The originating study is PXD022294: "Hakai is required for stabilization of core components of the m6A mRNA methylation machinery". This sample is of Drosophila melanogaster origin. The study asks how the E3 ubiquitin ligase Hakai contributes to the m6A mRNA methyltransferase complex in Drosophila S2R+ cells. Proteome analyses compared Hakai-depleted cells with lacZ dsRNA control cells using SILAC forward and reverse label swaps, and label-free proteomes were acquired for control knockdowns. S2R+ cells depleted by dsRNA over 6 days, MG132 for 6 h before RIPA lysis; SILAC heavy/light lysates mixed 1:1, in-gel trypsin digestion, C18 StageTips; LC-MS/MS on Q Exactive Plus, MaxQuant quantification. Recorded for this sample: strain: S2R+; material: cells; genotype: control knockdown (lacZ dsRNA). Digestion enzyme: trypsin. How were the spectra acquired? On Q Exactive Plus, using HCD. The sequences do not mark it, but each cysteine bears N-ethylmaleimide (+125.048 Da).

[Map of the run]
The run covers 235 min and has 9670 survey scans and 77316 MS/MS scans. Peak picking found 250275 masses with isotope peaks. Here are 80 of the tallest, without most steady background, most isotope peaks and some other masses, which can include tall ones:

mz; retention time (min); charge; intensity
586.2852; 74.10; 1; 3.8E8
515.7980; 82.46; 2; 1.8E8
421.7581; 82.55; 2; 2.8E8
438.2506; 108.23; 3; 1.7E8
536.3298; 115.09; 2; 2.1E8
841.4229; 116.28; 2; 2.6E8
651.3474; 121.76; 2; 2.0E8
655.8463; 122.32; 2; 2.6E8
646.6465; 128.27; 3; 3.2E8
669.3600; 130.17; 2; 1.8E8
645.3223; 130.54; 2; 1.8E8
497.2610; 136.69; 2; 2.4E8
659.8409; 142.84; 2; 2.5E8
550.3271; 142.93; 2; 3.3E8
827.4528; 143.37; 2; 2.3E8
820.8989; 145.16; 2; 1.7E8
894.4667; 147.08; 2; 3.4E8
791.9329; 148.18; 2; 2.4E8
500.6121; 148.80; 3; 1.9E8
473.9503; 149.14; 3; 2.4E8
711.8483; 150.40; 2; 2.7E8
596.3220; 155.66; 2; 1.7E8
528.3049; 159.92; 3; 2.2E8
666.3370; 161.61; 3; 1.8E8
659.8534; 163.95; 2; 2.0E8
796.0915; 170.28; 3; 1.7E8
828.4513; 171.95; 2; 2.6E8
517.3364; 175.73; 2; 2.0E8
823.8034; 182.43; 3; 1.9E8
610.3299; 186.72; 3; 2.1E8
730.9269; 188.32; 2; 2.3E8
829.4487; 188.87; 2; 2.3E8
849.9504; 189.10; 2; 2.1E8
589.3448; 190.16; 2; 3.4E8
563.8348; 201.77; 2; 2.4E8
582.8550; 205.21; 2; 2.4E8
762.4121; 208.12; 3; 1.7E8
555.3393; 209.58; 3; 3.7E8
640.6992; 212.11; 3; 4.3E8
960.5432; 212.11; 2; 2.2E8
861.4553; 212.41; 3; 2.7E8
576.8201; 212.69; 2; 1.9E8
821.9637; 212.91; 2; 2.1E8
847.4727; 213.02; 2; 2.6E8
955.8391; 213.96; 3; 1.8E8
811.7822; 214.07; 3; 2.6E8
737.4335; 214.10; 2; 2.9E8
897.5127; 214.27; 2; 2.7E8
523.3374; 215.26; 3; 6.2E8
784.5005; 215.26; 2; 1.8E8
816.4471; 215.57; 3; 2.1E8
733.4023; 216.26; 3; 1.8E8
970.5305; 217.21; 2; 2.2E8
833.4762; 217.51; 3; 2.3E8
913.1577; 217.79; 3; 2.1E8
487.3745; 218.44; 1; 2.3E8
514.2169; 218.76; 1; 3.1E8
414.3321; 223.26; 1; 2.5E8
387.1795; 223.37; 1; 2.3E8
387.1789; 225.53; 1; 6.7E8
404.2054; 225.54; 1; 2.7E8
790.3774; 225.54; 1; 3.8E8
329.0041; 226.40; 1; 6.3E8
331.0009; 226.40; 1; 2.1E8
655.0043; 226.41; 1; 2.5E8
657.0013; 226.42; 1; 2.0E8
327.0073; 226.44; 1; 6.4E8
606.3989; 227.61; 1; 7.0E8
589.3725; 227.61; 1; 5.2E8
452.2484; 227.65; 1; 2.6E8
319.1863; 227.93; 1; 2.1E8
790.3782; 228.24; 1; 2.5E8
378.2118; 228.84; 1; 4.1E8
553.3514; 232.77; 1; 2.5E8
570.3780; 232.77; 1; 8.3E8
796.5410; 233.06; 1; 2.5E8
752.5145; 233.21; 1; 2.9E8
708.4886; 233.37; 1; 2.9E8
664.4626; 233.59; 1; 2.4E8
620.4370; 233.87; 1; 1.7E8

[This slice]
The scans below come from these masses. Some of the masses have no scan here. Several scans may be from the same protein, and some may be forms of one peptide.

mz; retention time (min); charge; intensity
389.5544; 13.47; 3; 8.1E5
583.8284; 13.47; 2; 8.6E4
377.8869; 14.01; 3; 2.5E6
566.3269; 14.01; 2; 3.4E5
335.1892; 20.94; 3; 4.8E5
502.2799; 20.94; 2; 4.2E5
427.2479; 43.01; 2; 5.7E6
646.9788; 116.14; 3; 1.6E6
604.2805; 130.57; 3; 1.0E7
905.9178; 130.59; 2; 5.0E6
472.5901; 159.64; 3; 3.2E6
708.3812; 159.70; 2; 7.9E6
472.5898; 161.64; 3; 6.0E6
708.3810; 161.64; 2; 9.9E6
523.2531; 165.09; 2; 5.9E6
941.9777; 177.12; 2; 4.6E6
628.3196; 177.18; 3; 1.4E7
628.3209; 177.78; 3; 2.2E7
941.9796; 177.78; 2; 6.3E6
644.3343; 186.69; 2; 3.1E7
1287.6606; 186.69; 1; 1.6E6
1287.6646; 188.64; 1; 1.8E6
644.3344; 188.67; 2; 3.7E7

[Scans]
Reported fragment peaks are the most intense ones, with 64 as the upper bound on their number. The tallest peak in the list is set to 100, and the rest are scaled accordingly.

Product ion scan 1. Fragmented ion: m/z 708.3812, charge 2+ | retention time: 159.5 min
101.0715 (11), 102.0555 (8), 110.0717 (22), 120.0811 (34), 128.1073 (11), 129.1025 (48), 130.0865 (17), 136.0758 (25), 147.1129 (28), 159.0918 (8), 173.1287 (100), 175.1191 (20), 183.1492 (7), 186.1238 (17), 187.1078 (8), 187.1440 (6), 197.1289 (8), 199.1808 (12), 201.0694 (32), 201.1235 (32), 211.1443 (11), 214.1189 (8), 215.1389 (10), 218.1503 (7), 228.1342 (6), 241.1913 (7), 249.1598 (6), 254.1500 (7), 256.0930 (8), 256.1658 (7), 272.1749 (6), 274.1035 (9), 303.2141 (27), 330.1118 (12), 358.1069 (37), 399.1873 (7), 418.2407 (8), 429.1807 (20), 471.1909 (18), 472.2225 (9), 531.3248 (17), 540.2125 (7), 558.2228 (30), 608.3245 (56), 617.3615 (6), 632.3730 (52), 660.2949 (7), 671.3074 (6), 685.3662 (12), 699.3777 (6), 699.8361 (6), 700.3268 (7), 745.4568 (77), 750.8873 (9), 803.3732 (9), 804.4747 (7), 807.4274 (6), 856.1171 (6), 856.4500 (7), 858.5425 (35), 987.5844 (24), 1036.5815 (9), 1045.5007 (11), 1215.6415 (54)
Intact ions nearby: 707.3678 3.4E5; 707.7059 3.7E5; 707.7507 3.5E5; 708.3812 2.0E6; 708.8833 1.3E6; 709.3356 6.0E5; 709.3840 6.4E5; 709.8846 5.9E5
Best hit: SICEILTLDRK, secure, 99%
Protein: Protein DEK (Dek, Q8T0D3)
Peaks accounted for:
| m/z | ion |
|---|---|
| 102.0555 | imm E |
| 129.1025 | y1-H2O |
| 130.0865 | y1-NH3 |
| 147.1129 | y1 |
| 173.1287 | a2 |
| 187.1440 | int LT-CO |
| 197.1289 | int LT-H2O |
| 201.1235 | b2 |
| 215.1389 | int LT |
| 303.2141 | y2 |
| 330.1118 | int CE-CO |
| 358.1069 | int CE |
| 418.2407 | y3 |
| 429.1807 | b3 |
| 471.1909 | int ICE |
| 531.3248 | y4 |
| 540.2125 | b4-H2O |
| 558.2228 | b4 |
| 608.3245 | y9++ |
| 632.3730 | y5 |
| 671.3074 | b5 |
| 699.3777 | prec-H2O++ |
| 745.4568 | y6 |
| 858.5425 | y7 |
| 987.5844 | y8 |
| 1215.6415 | y9 |

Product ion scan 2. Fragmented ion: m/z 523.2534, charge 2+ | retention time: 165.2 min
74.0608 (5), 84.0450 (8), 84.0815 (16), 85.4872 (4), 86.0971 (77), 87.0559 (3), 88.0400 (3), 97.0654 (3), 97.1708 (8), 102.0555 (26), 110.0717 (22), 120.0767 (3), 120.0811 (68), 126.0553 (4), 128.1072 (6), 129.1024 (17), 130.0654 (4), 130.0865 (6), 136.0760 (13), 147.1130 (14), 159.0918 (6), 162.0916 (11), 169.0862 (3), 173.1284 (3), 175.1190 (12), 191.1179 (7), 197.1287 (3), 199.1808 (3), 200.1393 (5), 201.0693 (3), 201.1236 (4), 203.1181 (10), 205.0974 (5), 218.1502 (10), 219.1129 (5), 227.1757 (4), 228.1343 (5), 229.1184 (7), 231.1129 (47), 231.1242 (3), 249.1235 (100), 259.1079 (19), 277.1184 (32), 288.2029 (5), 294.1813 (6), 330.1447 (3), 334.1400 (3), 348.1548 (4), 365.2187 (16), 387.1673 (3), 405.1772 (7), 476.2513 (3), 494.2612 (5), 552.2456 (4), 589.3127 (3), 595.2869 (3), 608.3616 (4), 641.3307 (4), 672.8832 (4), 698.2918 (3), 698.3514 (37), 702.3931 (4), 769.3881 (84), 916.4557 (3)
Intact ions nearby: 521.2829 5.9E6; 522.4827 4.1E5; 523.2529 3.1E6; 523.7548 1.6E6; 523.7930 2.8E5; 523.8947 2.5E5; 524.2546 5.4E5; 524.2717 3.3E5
Best hit: (+42.01)-SFAGFEFAK, probable, 90%
Protein: Protein DEK (Dek, Q8T0D3)
Peaks accounted for:
| m/z | ion |
|---|---|
| 84.0450 | imm E-H2O |
| 84.0815 | imm K-NH3 |
| 102.0555 | a1 |
| 120.0811 | imm F |
| 129.1024 | y1-H2O |
| 130.0865 | y1-NH3 |
| 147.1130 | y1 |
| 191.1179 | int FA-CO |
| 200.1393 | y2-H2O |
| 201.1236 | y2-NH3 |
| 205.0974 | int GF |
| 218.1502 | y2 |
| 219.1129 | int FA |
| 249.1235 | a2 |
| 259.1079 | b2-H2O |
| 277.1184 | b2 |
| 330.1447 | b3-H2O |
| 334.1400 | int GFE |
| 348.1548 | b3 |
| 365.2187 | y3 |
| 387.1673 | b4-H2O |
| 405.1772 | b4 |
| 476.2513 | y4-H2O |
| 494.2612 | y4 |
| 552.2456 | b5 |
| 641.3307 | y5 |
| 698.3514 | y6 |
| 769.3881 | y7 |
| 916.4557 | y8 |

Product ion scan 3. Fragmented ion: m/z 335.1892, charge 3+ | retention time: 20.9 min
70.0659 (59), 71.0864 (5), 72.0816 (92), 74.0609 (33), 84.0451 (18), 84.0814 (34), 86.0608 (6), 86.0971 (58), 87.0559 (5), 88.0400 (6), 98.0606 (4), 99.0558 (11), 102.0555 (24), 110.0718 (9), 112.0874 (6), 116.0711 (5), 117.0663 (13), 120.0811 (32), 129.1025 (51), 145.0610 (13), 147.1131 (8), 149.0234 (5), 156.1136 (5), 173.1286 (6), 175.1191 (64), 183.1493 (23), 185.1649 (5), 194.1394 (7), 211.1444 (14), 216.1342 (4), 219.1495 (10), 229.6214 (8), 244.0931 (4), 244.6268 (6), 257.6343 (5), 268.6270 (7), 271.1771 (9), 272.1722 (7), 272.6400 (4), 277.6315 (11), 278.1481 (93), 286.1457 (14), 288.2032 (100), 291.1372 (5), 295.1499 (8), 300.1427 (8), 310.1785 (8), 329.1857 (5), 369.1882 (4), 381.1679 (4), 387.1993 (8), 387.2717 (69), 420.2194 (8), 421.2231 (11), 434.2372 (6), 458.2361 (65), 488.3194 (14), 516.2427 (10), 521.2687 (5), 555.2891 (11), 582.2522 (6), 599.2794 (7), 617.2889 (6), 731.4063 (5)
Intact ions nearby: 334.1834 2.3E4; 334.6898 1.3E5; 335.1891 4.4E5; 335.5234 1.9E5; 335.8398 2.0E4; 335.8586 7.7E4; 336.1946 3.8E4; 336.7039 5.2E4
Best hit: GSKNETVLR, secure, 99%
Protein: Protein DEK (Dek, Q8T0D3)
Peaks accounted for:
| m/z | ion |
|---|---|
| 72.0816 | imm V |
| 74.0609 | imm T |
| 84.0451 | imm E-H2O |
| 84.0814 | imm K-NH3 |
| 86.0971 | imm L/I |
| 87.0559 | imm N |
| 102.0555 | imm E |
| 112.0874 | imm R-NH3 |
| 117.0663 | a2 |
| 145.0610 | b2 |
| 175.1191 | y1 |
| 194.1394 | y3++ |
| 216.1342 | int SK |
| 244.0931 | int NE |
| 271.1771 | y2-NH3 |
| 288.2032 | y2 |
| 300.1427 | b6-H2O++ |
| 329.1857 | prec-H2O+++ |
| 369.1882 | b4-H2O |
| 387.1993 | b4 |
| 387.2717 | y3 |
| 488.3194 | y4 |
| 516.2427 | b5 |
| 599.2794 | b6-H2O |
| 617.2889 | b6 |
| 731.4063 | y6 |

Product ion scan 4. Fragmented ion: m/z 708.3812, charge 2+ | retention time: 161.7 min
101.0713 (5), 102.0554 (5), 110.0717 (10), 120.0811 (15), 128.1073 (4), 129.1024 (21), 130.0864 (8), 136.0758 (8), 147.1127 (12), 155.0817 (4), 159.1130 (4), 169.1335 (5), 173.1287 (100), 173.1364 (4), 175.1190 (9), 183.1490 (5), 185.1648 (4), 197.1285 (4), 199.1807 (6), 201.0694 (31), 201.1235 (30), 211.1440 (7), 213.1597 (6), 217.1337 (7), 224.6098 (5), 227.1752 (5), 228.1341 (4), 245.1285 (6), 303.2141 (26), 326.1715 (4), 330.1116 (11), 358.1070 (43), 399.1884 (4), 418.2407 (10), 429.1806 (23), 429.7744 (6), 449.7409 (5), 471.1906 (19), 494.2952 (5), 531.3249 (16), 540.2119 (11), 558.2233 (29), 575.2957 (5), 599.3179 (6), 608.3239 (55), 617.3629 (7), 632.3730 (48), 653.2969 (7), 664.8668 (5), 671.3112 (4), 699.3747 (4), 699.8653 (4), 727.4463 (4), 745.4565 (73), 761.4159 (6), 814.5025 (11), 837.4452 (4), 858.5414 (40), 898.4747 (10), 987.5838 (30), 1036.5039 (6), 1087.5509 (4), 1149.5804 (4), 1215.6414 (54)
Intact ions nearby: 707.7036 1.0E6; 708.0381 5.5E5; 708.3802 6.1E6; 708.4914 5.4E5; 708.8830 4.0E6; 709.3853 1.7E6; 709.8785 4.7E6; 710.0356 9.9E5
Same precursor as scan 1, but 2 min later. Recurring here: that scan's y3, y4, y5, y6, y7, y8, y9 and y9++.
Best hit: SICEILTLDRK, secure, 99%
Protein: Protein DEK (Dek, Q8T0D3)
Peaks accounted for:
| m/z | ion |
|---|---|
| 102.0554 | imm E |
| 129.1024 | y1-H2O |
| 130.0864 | y1-NH3 |
| 147.1127 | y1 |
| 173.1287 | a2 |
| 199.1807 | int IL-CO |
| 201.1235 | b2 |
| 227.1752 | int IL |
| 303.2141 | y2 |
| 330.1116 | int CE-CO |
| 358.1070 | int CE |
| 418.2407 | y3 |
| 429.1806 | b3 |
| 429.7744 | y7++ |
| 471.1906 | int ICE |
| 494.2952 | y8++ |
| 531.3249 | y4 |
| 540.2119 | b4-H2O |
| 558.2233 | b4 |
| 599.3179 | y9-H2O++ |
| 608.3239 | y9++ |
| 632.3730 | y5 |
| 653.2969 | b5-H2O |
| 664.8668 | y10++ |
| 671.3112 | b5 |
| 699.3747 | prec-H2O++ |
| 699.8653 | prec-NH3++ |
| 727.4463 | y6-H2O |
| 745.4565 | y6 |
| 858.5414 | y7 |
| 987.5838 | y8 |
| 1215.6414 | y9 |

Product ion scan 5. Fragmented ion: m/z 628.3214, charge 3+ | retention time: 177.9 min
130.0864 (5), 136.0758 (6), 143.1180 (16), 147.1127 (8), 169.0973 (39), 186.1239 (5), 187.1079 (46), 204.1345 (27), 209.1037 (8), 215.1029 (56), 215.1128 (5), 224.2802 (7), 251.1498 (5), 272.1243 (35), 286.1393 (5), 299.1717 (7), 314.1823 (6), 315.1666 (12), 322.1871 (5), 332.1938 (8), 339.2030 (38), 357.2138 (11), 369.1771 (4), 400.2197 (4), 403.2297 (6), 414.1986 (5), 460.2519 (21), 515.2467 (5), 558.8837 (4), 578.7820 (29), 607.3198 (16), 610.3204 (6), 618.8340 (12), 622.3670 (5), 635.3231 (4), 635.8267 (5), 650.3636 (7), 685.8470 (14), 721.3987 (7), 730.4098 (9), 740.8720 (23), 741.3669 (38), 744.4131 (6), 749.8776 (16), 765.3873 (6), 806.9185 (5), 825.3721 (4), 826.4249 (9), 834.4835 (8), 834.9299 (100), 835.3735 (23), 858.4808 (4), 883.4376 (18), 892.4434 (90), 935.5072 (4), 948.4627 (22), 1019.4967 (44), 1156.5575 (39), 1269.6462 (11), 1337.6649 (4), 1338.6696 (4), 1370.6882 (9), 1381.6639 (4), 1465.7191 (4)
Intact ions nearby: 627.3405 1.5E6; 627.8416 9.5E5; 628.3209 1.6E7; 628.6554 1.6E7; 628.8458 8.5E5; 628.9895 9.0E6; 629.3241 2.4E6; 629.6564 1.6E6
Best hit: VDGLQTLHAICFGAQGK, secure, 99%
Protein: Protein DEK (Dek, Q8T0D3)
Peaks accounted for:
| m/z | ion |
|---|---|
| 130.0864 | y1-NH3 |
| 147.1127 | y1 |
| 186.1239 | y2-H2O |
| 187.1079 | a2 |
| 204.1345 | y2 |
| 209.1037 | int HA |
| 215.1029 | b2 |
| 251.1498 | int LH |
| 272.1243 | b3 |
| 286.1393 | int DGL |
| 299.1717 | int GLQ |
| 314.1823 | y3-H2O |
| 315.1666 | y3-NH3 |
| 322.1871 | int LHA |
| 332.1938 | y3 |
| 400.2197 | int GLQT |
| 403.2297 | y4 |
| 414.1986 | int DGLQ |
| 460.2519 | y5 |
| 578.7820 | y10++ |
| 607.3198 | y6 |
| 635.3231 | y11++ |
| 635.8267 | y11++ 13C |
| 685.8470 | y12++ |
| 740.8720 | b13++ |
| 741.3669 | y13-NH3++ |
| 749.8776 | y13++ |
| 826.4249 | y15-NH3++ |
| 834.9299 | y15++ |
| 835.3735 | y7 |
| 883.4376 | y16-H2O++ |
| 892.4434 | y16++ |
| 948.4627 | y8 |
| 1019.4967 | y9 |
| 1156.5575 | y10 |
| 1269.6462 | y11 |
| 1370.6882 | y12 |

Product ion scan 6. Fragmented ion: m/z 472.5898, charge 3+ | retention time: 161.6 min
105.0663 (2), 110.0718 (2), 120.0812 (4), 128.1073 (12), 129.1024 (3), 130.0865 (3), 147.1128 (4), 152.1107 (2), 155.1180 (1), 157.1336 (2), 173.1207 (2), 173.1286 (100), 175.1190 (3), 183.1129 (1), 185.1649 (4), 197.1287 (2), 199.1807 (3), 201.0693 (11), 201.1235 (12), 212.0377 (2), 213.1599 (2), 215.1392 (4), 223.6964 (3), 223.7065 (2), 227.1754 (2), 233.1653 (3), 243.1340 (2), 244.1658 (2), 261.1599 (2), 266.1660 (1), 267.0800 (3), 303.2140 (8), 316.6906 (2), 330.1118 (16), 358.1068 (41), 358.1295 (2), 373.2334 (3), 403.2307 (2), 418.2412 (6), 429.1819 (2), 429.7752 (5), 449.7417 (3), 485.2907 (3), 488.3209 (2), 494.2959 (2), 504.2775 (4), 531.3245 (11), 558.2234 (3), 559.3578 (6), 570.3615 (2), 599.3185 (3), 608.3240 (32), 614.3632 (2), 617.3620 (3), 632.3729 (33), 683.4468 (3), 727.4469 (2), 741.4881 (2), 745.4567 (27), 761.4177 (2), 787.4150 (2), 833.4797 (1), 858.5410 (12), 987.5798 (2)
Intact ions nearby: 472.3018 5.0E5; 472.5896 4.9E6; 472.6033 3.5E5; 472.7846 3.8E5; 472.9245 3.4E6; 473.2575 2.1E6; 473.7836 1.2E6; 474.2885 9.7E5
Same neutral mass as scan 1, at another charge, but 2 min later. Recurring here: scan 1's y2, y3, y4, y5, y6, y7, y8 and y9++.
Best hit: SICEILTLDRK, secure, 99%
Protein: Protein DEK (Dek, Q8T0D3)
Peaks accounted for:
| m/z | ion |
|---|---|
| 129.1024 | y1-H2O |
| 130.0865 | y1-NH3 |
| 147.1128 | y1 |
| 152.1107 | y2++ |
| 173.1286 | a2 |
| 183.1129 | b2-H2O |
| 197.1287 | int LT-H2O |
| 199.1807 | int IL-CO |
| 201.1235 | b2 |
| 215.1392 | int LT |
| 227.1754 | int IL |
| 243.1340 | int EI |
| 266.1660 | y4++ |
| 303.2140 | y2 |
| 316.6906 | y5++ |
| 330.1118 | int CE-CO |
| 358.1068 | int CE |
| 373.2334 | y6++ |
| 418.2412 | y3 |
| 429.1819 | b3 |
| 429.7752 | y7++ |
| 485.2907 | y8-H2O++ |
| 494.2959 | y8++ |
| 531.3245 | y4 |
| 558.2234 | b4 |
| 599.3185 | y9-H2O++ |
| 608.3240 | y9++ |
| 614.3632 | y5-H2O |
| 632.3729 | y5 |
| 727.4469 | y6-H2O |
| 745.4567 | y6 |
| 858.5410 | y7 |
| 987.5798 | y8 |

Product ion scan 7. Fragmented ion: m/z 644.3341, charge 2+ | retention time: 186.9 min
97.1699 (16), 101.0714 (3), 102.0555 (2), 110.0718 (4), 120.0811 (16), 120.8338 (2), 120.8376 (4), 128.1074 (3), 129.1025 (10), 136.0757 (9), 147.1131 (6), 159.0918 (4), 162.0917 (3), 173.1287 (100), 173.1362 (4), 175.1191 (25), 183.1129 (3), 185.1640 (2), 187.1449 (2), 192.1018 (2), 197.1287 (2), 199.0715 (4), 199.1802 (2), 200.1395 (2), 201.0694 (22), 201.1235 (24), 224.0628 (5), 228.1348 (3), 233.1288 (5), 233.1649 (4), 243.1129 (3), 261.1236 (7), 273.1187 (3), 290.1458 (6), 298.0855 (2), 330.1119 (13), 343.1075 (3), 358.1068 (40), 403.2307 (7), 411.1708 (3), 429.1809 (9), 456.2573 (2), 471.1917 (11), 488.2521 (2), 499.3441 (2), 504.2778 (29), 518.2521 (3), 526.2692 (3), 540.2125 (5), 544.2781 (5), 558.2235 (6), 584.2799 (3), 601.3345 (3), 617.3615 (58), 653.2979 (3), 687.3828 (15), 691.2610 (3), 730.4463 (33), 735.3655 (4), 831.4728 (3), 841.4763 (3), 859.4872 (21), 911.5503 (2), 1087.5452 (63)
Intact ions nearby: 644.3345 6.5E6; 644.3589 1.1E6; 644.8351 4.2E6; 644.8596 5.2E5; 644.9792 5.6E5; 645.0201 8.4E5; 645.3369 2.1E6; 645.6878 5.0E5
Relative to scan 6, the neutral mass is about 128.09 Da lighter. The peaks in common include scan 6's b2, b3 and b4. Moved by the same mass: scan 6's y2 to 175.1191 (y1 here), y3 to 290.1458 (y2 here), y4 to 403.2307 (y3 here), y5 to 504.2778 (y4 here), y6 to 617.3615 (y5 here).
Best hit: SICEILTLDR, secure, 99%
Protein: Protein DEK (Dek, Q8T0D3)
Peaks accounted for:
| m/z | ion |
|---|---|
| 102.0555 | imm E |
| 173.1287 | a2 |
| 175.1191 | y1 |
| 183.1129 | b2-H2O |
| 201.1235 | b2 |
| 273.1187 | y2-NH3 |
| 290.1458 | y2 |
| 330.1119 | int CE-CO |
| 358.1068 | int CE |
| 403.2307 | y3 |
| 411.1708 | b3-H2O |
| 429.1809 | b3 |
| 471.1917 | int ICE |
| 504.2778 | y4 |
| 540.2125 | b4-H2O |
| 544.2781 | y8++ |
| 558.2235 | b4 |
| 617.3615 | y5 |
| 653.2979 | b5-H2O |
| 730.4463 | y6 |
| 841.4763 | y7-H2O |
| 859.4872 | y7 |
| 1087.5452 | y8 |

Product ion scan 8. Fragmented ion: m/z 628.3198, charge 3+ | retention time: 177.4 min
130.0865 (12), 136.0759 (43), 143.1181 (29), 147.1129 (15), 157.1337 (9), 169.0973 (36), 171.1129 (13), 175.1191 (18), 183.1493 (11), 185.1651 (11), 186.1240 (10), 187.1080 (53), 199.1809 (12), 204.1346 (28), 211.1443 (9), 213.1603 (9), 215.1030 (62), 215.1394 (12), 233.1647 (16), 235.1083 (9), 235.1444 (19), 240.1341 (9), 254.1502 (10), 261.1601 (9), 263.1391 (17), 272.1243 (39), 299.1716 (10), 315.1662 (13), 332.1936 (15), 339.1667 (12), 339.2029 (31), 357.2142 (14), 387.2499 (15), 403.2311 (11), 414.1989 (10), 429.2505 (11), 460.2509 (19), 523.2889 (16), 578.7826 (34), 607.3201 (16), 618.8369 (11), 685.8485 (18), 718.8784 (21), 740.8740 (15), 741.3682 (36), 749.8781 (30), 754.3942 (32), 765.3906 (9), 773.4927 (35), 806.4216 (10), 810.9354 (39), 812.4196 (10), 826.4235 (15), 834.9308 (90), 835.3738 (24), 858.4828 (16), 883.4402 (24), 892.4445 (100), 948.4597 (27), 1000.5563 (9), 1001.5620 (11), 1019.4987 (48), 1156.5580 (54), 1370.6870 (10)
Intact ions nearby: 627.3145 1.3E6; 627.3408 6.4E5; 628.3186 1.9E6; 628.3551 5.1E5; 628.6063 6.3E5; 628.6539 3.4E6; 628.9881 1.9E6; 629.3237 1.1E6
The same precursor as scan 5 and at about the same time. The peaks in common include that scan's y9, y10, y10++, y12, y12++, y13++, y15++ and y16++.
Best hit: VDGLQTLHAICFGAQGK, secure, 99%
Protein: Protein DEK (Dek, Q8T0D3)
Peaks accounted for:
| m/z | ion |
|---|---|
| 130.0865 | y1-NH3 |
| 143.1181 | int GL-CO |
| 147.1129 | y1 |
| 171.1129 | int GL |
| 186.1240 | y2-H2O |
| 187.1080 | a2 |
| 204.1346 | y2 |
| 215.1030 | b2 |
| 215.1394 | int TL |
| 272.1243 | b3 |
| 299.1716 | int GLQ |
| 315.1662 | y3-NH3 |
| 332.1936 | y3 |
| 403.2311 | y4 |
| 414.1989 | int DGLQ |
| 460.2509 | y5 |
| 578.7826 | y10++ |
| 607.3201 | y6 |
| 685.8485 | y12++ |
| 740.8740 | b13++ |
| 741.3682 | y13-NH3++ |
| 749.8781 | y13++ |
| 806.4216 | y14++ |
| 826.4235 | y15-NH3++ |
| 834.9308 | y15++ |
| 835.3738 | y7 |
| 883.4402 | y16-H2O++ |
| 892.4445 | y16++ |
| 948.4597 | y8 |
| 1019.4987 | y9 |
| 1156.5580 | y10 |
| 1370.6870 | y12 |

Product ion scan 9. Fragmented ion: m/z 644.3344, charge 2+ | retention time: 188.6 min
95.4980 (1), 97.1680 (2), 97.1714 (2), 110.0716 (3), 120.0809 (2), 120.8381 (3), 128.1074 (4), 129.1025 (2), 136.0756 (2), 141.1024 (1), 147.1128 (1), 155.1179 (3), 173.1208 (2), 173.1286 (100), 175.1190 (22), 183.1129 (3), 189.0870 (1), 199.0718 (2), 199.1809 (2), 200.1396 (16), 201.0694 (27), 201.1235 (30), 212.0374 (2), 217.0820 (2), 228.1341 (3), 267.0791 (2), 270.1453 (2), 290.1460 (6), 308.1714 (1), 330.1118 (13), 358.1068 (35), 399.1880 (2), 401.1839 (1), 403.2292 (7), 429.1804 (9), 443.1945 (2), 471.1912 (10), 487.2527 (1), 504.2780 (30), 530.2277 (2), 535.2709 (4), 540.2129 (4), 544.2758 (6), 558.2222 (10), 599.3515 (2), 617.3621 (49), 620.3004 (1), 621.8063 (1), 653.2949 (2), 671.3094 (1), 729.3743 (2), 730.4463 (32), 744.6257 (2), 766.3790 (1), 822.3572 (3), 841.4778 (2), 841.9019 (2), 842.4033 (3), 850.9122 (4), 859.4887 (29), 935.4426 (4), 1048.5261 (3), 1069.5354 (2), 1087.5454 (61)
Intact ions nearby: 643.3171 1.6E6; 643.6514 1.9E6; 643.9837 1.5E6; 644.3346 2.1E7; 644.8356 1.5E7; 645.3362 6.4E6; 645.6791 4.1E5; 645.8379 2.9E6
Same precursor as scan 7, but 2 min later. Recurring here: scan 7's y2, y3, y4, y5, y6, y7, y8 and y8++.
Best hit: SICEILTLDR, secure, 99%
Protein: Protein DEK (Dek, Q8T0D3)
Peaks accounted for:
| m/z | ion |
|---|---|
| 173.1286 | a2 |
| 175.1190 | y1 |
| 183.1129 | b2-H2O |
| 201.1235 | b2 |
| 290.1460 | y2 |
| 330.1118 | int CE-CO |
| 358.1068 | int CE |
| 401.1839 | a3 |
| 403.2292 | y3 |
| 429.1804 | b3 |
| 471.1912 | int ICE |
| 487.2527 | y4-NH3 |
| 504.2780 | y4 |
| 530.2277 | a4 |
| 535.2709 | y8-H2O++ |
| 540.2129 | b4-H2O |
| 544.2758 | y8++ |
| 558.2222 | b4 |
| 599.3515 | y5-H2O |
| 617.3621 | y5 |
| 653.2949 | b5-H2O |
| 671.3094 | b5 |
| 730.4463 | y6 |
| 766.3790 | b6-H2O |
| 841.4778 | y7-H2O |
| 859.4887 | y7 |
| 1069.5354 | y8-H2O |
| 1087.5454 | y8 |

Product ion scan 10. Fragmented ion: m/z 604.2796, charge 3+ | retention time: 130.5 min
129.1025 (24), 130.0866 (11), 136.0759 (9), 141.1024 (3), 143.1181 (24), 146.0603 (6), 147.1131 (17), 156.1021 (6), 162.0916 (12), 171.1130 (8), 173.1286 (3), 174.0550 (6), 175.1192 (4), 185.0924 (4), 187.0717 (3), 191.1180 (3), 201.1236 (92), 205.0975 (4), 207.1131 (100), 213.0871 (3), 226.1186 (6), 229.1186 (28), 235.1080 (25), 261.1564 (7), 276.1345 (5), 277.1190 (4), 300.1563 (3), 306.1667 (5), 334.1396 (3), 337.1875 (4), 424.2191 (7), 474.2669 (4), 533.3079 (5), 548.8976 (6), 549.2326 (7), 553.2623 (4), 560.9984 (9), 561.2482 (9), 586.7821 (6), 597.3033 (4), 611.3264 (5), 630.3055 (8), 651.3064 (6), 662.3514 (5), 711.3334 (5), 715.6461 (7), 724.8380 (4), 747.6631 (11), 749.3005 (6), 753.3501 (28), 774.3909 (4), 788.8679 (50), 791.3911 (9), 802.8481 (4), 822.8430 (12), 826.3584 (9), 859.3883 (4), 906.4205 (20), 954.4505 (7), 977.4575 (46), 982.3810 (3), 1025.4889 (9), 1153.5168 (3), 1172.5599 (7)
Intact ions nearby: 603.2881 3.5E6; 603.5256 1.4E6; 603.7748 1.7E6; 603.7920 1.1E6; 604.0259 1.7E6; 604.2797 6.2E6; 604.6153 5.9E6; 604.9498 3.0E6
Best hit: SFAGFEFAKDSAEYNK, secure, 99%
Protein: Protein DEK (Dek, Q8T0D3)
Peaks accounted for:
| m/z | ion |
|---|---|
| 129.1025 | y1-H2O |
| 130.0866 | y1-NH3 |
| 136.0759 | imm Y |
| 147.1131 | y1 |
| 205.0975 | int GF |
| 207.1131 | a2 |
| 235.1080 | b2 |
| 261.1564 | y2 |
| 276.1345 | int FAG |
| 277.1190 | int FE |
| 334.1396 | int GFE |
| 424.2191 | y3 |
| 553.2623 | y4 |
| 586.7821 | y10++ |
| 651.3064 | y11++ |
| 711.3334 | y6 |
| 724.8380 | y12++ |
| 753.3501 | y13++ |
| 788.8679 | y14++ |
| 826.3584 | y7 |
| 954.4505 | y8 |
| 1025.4889 | y9 |
| 1172.5599 | y10 |

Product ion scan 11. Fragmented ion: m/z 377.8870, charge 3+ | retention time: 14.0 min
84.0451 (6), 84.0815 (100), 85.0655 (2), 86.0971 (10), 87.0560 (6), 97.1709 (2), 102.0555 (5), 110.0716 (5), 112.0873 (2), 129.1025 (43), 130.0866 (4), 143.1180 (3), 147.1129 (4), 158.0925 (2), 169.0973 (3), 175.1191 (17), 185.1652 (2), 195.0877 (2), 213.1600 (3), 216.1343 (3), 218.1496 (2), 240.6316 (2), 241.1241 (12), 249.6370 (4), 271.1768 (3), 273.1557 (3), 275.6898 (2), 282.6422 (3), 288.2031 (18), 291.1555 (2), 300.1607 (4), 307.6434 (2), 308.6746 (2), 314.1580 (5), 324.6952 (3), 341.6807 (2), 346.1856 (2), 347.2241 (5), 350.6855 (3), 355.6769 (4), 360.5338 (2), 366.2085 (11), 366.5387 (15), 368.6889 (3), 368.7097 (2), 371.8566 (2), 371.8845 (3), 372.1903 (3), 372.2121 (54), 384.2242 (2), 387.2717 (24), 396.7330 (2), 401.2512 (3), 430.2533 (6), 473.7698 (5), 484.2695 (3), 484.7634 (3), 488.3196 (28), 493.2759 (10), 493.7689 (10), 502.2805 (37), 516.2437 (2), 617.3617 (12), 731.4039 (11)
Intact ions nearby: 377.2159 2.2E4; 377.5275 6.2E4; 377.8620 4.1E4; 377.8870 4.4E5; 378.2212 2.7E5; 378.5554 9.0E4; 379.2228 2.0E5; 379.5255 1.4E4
Against scan 3, this peptide measures about 128.09 Da heavier. Recurring here: scan 3's y1, y2, y3, y4 and y6. Shifted by that mass: that scan's b2 to 273.1557 (b3 here).
Best hit: KGSKNETVLR, secure, 99%
Protein: Protein DEK (Dek, Q8T0D3)
Peaks accounted for:
| m/z | ion |
|---|---|
| 84.0451 | imm E-H2O |
| 84.0815 | imm K-NH3 |
| 86.0971 | imm L/I |
| 87.0560 | imm N |
| 102.0555 | imm E |
| 112.0873 | imm R-NH3 |
| 158.0925 | y1-NH3 |
| 169.0973 | b2-NH3 |
| 175.1191 | y1 |
| 185.1652 | int VL-CO |
| 213.1600 | int VL |
| 216.1343 | int SK |
| 249.6370 | b5-NH3++ |
| 271.1768 | y2-NH3 |
| 273.1557 | b3 |
| 288.2031 | y2 |
| 314.1580 | b6-NH3++ |
| 366.2085 | y6++ |
| 371.8845 | prec-H2O+++ |
| 372.1903 | int KNE |
| 372.2121 | prec-NH3+++ |
| 384.2242 | b4-NH3 |
| 387.2717 | y3 |
| 401.2512 | b4 |
| 430.2533 | y7++ |
| 473.7698 | y8++ |
| 488.3196 | y4 |
| 493.2759 | y9-H2O++ |
| 493.7689 | y9-NH3++ |
| 502.2805 | y9++ |
| 617.3617 | y5 |
| 731.4039 | y6 |

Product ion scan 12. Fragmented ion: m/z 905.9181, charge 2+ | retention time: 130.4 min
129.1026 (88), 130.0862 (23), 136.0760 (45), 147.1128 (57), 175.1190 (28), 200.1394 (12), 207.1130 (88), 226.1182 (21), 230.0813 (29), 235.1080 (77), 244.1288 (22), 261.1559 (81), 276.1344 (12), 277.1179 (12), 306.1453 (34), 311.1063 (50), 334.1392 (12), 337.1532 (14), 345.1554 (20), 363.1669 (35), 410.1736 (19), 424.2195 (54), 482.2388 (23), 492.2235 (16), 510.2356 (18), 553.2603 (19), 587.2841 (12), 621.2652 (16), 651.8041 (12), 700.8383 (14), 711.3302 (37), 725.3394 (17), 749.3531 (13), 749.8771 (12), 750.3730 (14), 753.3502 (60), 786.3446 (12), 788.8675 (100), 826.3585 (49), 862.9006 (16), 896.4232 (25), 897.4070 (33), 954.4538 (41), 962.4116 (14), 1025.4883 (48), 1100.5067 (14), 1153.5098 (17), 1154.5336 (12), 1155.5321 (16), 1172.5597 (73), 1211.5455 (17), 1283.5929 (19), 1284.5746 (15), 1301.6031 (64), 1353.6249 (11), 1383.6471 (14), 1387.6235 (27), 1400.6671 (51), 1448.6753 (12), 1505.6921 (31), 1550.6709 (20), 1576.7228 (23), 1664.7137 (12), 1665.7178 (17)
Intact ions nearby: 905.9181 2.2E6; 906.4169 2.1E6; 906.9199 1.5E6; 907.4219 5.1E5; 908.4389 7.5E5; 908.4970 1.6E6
Same neutral mass as scan 10, in a different charge state and at about the same time. Shared peaks include that scan's y4, y6, y7, y8, y9, y10, y13++ and y14++.
Best hit: SFAGFEFAKDSAEYNK, secure, 99%
Protein: Protein DEK (Dek, Q8T0D3)
Peaks accounted for:
| m/z | ion |
|---|---|
| 129.1026 | y1-H2O |
| 130.0862 | y1-NH3 |
| 136.0760 | imm Y |
| 147.1128 | y1 |
| 200.1394 | int AK |
| 207.1130 | a2 |
| 235.1080 | b2 |
| 244.1288 | y2-NH3 |
| 261.1559 | y2 |
| 276.1344 | int FAG |
| 277.1179 | int FE |
| 306.1453 | b3 |
| 334.1392 | int GFE |
| 345.1554 | b4-H2O |
| 363.1669 | b4 |
| 424.2195 | y3 |
| 482.2388 | a5 |
| 492.2235 | b5-H2O |
| 510.2356 | b5 |
| 553.2603 | y4 |
| 621.2652 | b6-H2O |
| 711.3302 | y6 |
| 753.3502 | y13++ |
| 786.3446 | b7 |
| 788.8675 | y14++ |
| 826.3585 | y7 |
| 897.4070 | prec-NH3++ |
| 954.4538 | y8 |
| 1025.4883 | y9 |
| 1100.5067 | b10 |
| 1155.5321 | y10-NH3 |
| 1172.5597 | y10 |
| 1283.5929 | y11-H2O |
| 1284.5746 | y11-NH3 |
| 1301.6031 | y11 |
| 1387.6235 | b13 |
| 1448.6753 | y12 |
| 1505.6921 | y13 |
| 1550.6709 | b14 |
| 1576.7228 | y14 |
| 1664.7137 | b15 |
| 1665.7178 | b15 13C |

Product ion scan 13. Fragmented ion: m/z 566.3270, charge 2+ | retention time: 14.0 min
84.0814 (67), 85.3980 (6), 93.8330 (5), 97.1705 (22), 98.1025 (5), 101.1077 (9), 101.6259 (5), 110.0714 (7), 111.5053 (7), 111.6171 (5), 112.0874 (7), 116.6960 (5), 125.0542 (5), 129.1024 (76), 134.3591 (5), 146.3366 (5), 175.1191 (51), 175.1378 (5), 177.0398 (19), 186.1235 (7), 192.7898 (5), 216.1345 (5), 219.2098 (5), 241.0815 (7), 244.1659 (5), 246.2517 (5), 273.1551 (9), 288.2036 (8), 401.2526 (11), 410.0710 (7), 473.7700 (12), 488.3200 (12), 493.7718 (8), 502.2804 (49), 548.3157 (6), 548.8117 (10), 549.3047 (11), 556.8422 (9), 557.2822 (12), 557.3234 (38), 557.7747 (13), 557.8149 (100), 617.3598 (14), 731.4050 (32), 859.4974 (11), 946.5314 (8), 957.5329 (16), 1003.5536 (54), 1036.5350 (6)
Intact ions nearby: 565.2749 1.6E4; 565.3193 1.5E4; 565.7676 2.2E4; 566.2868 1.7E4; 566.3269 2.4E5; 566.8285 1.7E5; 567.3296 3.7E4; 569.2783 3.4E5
Same neutral mass as scan 11, in a different charge state and at about the same time. Shared peaks include scan 11's b4, y1, y2, y4, y5, y6, y8++ and y9++.
Best hit: KGSKNETVLR, secure, 99%
Protein: Protein DEK (Dek, Q8T0D3)
Peaks accounted for:
| m/z | ion |
|---|---|
| 84.0814 | imm K-NH3 |
| 101.1077 | a1 |
| 112.0874 | imm R-NH3 |
| 175.1191 | y1 |
| 186.1235 | b2 |
| 216.1345 | int SK |
| 273.1551 | b3 |
| 288.2036 | y2 |
| 401.2526 | b4 |
| 473.7700 | y8++ |
| 488.3200 | y4 |
| 493.7718 | y9-NH3++ |
| 502.2804 | y9++ |
| 557.3234 | prec-H2O++ |
| 557.8149 | prec-NH3++ |
| 617.3598 | y5 |
| 731.4050 | y6 |
| 859.4974 | y7 |
| 946.5314 | y8 |
| 957.5329 | b9 |
| 1003.5536 | y9 |

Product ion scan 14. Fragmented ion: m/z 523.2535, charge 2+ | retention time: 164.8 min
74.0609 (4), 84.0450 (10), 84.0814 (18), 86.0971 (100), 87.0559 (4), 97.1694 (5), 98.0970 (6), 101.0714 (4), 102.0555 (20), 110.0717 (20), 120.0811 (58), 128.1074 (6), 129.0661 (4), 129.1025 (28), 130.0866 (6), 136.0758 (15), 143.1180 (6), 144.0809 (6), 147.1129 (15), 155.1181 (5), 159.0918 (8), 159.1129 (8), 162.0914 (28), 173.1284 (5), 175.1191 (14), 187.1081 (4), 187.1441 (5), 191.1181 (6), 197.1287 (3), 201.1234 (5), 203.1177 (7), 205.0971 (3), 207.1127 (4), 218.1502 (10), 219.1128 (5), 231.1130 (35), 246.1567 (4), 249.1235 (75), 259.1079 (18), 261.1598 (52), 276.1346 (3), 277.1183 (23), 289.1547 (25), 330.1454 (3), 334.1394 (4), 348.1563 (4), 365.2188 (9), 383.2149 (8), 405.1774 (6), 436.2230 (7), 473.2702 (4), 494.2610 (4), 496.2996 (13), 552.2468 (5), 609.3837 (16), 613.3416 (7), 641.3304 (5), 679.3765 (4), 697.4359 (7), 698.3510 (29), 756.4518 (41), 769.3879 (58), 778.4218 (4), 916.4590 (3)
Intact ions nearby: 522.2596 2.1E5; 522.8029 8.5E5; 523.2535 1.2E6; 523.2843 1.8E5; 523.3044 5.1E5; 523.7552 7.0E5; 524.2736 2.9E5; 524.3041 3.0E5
Same precursor as scan 2 and at about the same time. Recurring here: that scan's y1, y2, y3, y4, y5, y6, y7 and y8.
Best hit: (+42.01)-SFAGFEFAK, probable, 85%; alternatively something unlisted, outside chance, 15%
Protein: Protein DEK (Dek, Q8T0D3)
Peaks accounted for:
| m/z | ion |
|---|---|
| 84.0450 | imm E-H2O |
| 84.0814 | imm K-NH3 |
| 102.0555 | a1 |
| 120.0811 | imm F |
| 129.1025 | y1-H2O |
| 130.0866 | y1-NH3 |
| 147.1129 | y1 |
| 201.1234 | y2-NH3 |
| 218.1502 | y2 |
| 249.1235 | a2 |
| 259.1079 | b2-H2O |
| 276.1346 | int FAG |
| 277.1183 | b2 |
| 330.1454 | b3-H2O |
| 334.1394 | int GFE |
| 348.1563 | b3 |
| 365.2188 | y3 |
| 405.1774 | b4 |
| 494.2610 | y4 |
| 552.2468 | b5 |
| 641.3304 | y5 |
| 698.3510 | y6 |
| 769.3879 | y7 |
| 916.4590 | y8 |

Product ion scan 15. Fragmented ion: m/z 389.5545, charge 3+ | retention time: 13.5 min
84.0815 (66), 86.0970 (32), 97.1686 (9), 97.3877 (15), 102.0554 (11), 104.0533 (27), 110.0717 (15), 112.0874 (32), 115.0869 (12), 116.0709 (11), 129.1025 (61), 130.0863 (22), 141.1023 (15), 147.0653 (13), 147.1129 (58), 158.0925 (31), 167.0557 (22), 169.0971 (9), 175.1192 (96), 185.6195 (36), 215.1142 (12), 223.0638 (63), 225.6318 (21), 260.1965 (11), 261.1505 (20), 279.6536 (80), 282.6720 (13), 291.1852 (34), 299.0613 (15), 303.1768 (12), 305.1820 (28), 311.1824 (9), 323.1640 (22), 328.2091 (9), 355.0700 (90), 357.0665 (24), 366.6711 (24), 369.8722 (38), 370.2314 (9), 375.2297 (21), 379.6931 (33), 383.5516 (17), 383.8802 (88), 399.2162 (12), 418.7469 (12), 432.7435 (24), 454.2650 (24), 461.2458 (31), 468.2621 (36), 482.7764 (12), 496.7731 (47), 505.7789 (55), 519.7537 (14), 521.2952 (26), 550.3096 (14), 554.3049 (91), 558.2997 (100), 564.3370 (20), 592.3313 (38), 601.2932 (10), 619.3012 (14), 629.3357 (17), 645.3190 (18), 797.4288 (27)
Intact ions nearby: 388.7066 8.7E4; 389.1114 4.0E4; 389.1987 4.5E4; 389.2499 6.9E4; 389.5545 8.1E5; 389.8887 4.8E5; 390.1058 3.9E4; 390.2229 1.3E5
Best hit: RGRPAAPASAGR, secure, 99%
Protein: Protein DEK (Dek, Q8T0D3)
Peaks accounted for:
| m/z | ion |
|---|---|
| 112.0874 | imm R-NH3 |
| 141.1023 | int PA-CO |
| 158.0925 | y1-NH3 |
| 169.0971 | int PA |
| 175.1192 | y1 |
| 185.6195 | b3++ |
| 215.1142 | y2-NH3 |
| 225.6318 | b4-NH3++ |
| 261.1505 | b5-NH3++ |
| 279.6536 | y6++ |
| 303.1768 | y3 |
| 305.1820 | b6++ |
| 311.1824 | int GRP |
| 370.2314 | b3 |
| 383.5516 | prec-H2O+++ |
| 383.8802 | prec-NH3+++ |
| 399.2162 | y9++ |
| 432.7435 | b9++ |
| 461.2458 | y5 |
| 468.2621 | b10++ |
| 496.7731 | b11++ |
| 505.7789 | y11++ |
| 521.2952 | b5-NH3 |
| 558.2997 | y6 |
| 592.3313 | b6-NH3 |
| 629.3357 | y7 |
| 797.4288 | y9 |

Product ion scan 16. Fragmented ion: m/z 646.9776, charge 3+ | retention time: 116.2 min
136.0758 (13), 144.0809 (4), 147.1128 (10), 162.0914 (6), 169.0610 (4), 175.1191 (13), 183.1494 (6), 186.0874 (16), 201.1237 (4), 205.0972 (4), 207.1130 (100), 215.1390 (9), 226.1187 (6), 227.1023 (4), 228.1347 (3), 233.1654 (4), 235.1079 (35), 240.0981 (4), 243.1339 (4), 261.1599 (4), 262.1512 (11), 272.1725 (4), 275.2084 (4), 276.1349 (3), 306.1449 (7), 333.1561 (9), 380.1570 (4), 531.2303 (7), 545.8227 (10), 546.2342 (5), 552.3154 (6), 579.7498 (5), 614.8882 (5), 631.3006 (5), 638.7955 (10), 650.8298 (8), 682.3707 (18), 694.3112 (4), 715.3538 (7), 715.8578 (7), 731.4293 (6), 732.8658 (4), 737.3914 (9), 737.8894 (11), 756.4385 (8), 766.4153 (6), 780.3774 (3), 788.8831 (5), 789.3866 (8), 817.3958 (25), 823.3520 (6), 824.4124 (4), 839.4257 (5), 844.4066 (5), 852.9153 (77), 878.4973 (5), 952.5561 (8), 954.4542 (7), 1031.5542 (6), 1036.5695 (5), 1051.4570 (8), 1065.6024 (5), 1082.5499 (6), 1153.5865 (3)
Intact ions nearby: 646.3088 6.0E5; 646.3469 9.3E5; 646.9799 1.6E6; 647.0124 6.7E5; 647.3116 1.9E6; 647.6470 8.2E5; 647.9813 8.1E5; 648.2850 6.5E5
Compared with scan 12, the neutral mass is about 128.09 Da heavier. Shared peaks include that scan's b2, b3 and y1. Moved by the same mass: that scan's y3 to 552.3154 (y4 here), y6 to 839.4257 (y7 here), y7 to 954.4542 (y8 here), y8 to 1082.5499 (y9 here), y9 to 1153.5865 (y10 here).
Best hit: SFAGFEFAKDSAEYNKK, secure, 99%
Protein: Protein DEK (Dek, Q8T0D3)
Peaks accounted for:
| m/z | ion |
|---|---|
| 136.0758 | imm Y |
| 147.1128 | y1 |
| 205.0972 | int GF |
| 207.1130 | a2 |
| 235.1079 | b2 |
| 275.2084 | y2 |
| 276.1349 | int FAG |
| 306.1449 | b3 |
| 552.3154 | y4 |
| 650.8298 | y11++ |
| 694.3112 | b13++ |
| 715.3538 | y12++ |
| 715.8578 | y12++ 13C |
| 780.3774 | y13-NH3++ |
| 788.8831 | y13++ |
| 789.3866 | y13++ 13C |
| 817.3958 | y14++ |
| 839.4257 | y7 |
| 844.4066 | y15-NH3++ |
| 852.9153 | y15++ |
| 954.4542 | y8 |
| 1082.5499 | y9 |
| 1153.5865 | y10 |

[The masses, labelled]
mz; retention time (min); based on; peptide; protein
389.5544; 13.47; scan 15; RGRPAAPASAGR; Dek
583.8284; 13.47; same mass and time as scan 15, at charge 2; RGRPAAPASAGR; Dek
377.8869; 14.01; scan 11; KGSKNETVLR; Dek
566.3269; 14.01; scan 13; KGSKNETVLR; Dek
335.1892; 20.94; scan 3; GSKNETVLR; Dek
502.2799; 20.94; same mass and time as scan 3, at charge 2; GSKNETVLR; Dek
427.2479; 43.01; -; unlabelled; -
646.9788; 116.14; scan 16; SFAGFEFAKDSAEYNKK; Dek
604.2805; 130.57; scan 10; SFAGFEFAKDSAEYNK; Dek
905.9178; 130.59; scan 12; SFAGFEFAKDSAEYNK; Dek
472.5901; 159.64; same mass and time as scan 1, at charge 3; SICEILTLDRK; Dek
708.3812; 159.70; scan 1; SICEILTLDRK; Dek
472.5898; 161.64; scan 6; SICEILTLDRK; Dek
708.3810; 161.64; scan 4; SICEILTLDRK; Dek
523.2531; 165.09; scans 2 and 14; (+42.01)-SFAGFEFAK; Dek
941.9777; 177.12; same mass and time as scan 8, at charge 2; VDGLQTLHAICFGAQGK; Dek
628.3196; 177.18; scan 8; VDGLQTLHAICFGAQGK; Dek
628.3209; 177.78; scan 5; VDGLQTLHAICFGAQGK; Dek
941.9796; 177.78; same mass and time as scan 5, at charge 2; VDGLQTLHAICFGAQGK; Dek
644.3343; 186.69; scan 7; SICEILTLDR; Dek
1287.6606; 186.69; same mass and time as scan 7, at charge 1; SICEILTLDR; Dek
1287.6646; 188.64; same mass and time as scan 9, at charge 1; SICEILTLDR; Dek
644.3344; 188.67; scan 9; SICEILTLDR; Dek

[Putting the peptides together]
- Scans 1, 2, 3, 4, 5, 6, 7, 8, 9, 10, 11, 12, 13, 14, 15 and 16: 9 peptides of Protein DEK (Dek, Q8T0D3). These scans cover residues 242-258, 268-284, 298-317 and 494-505 of its 669 residues.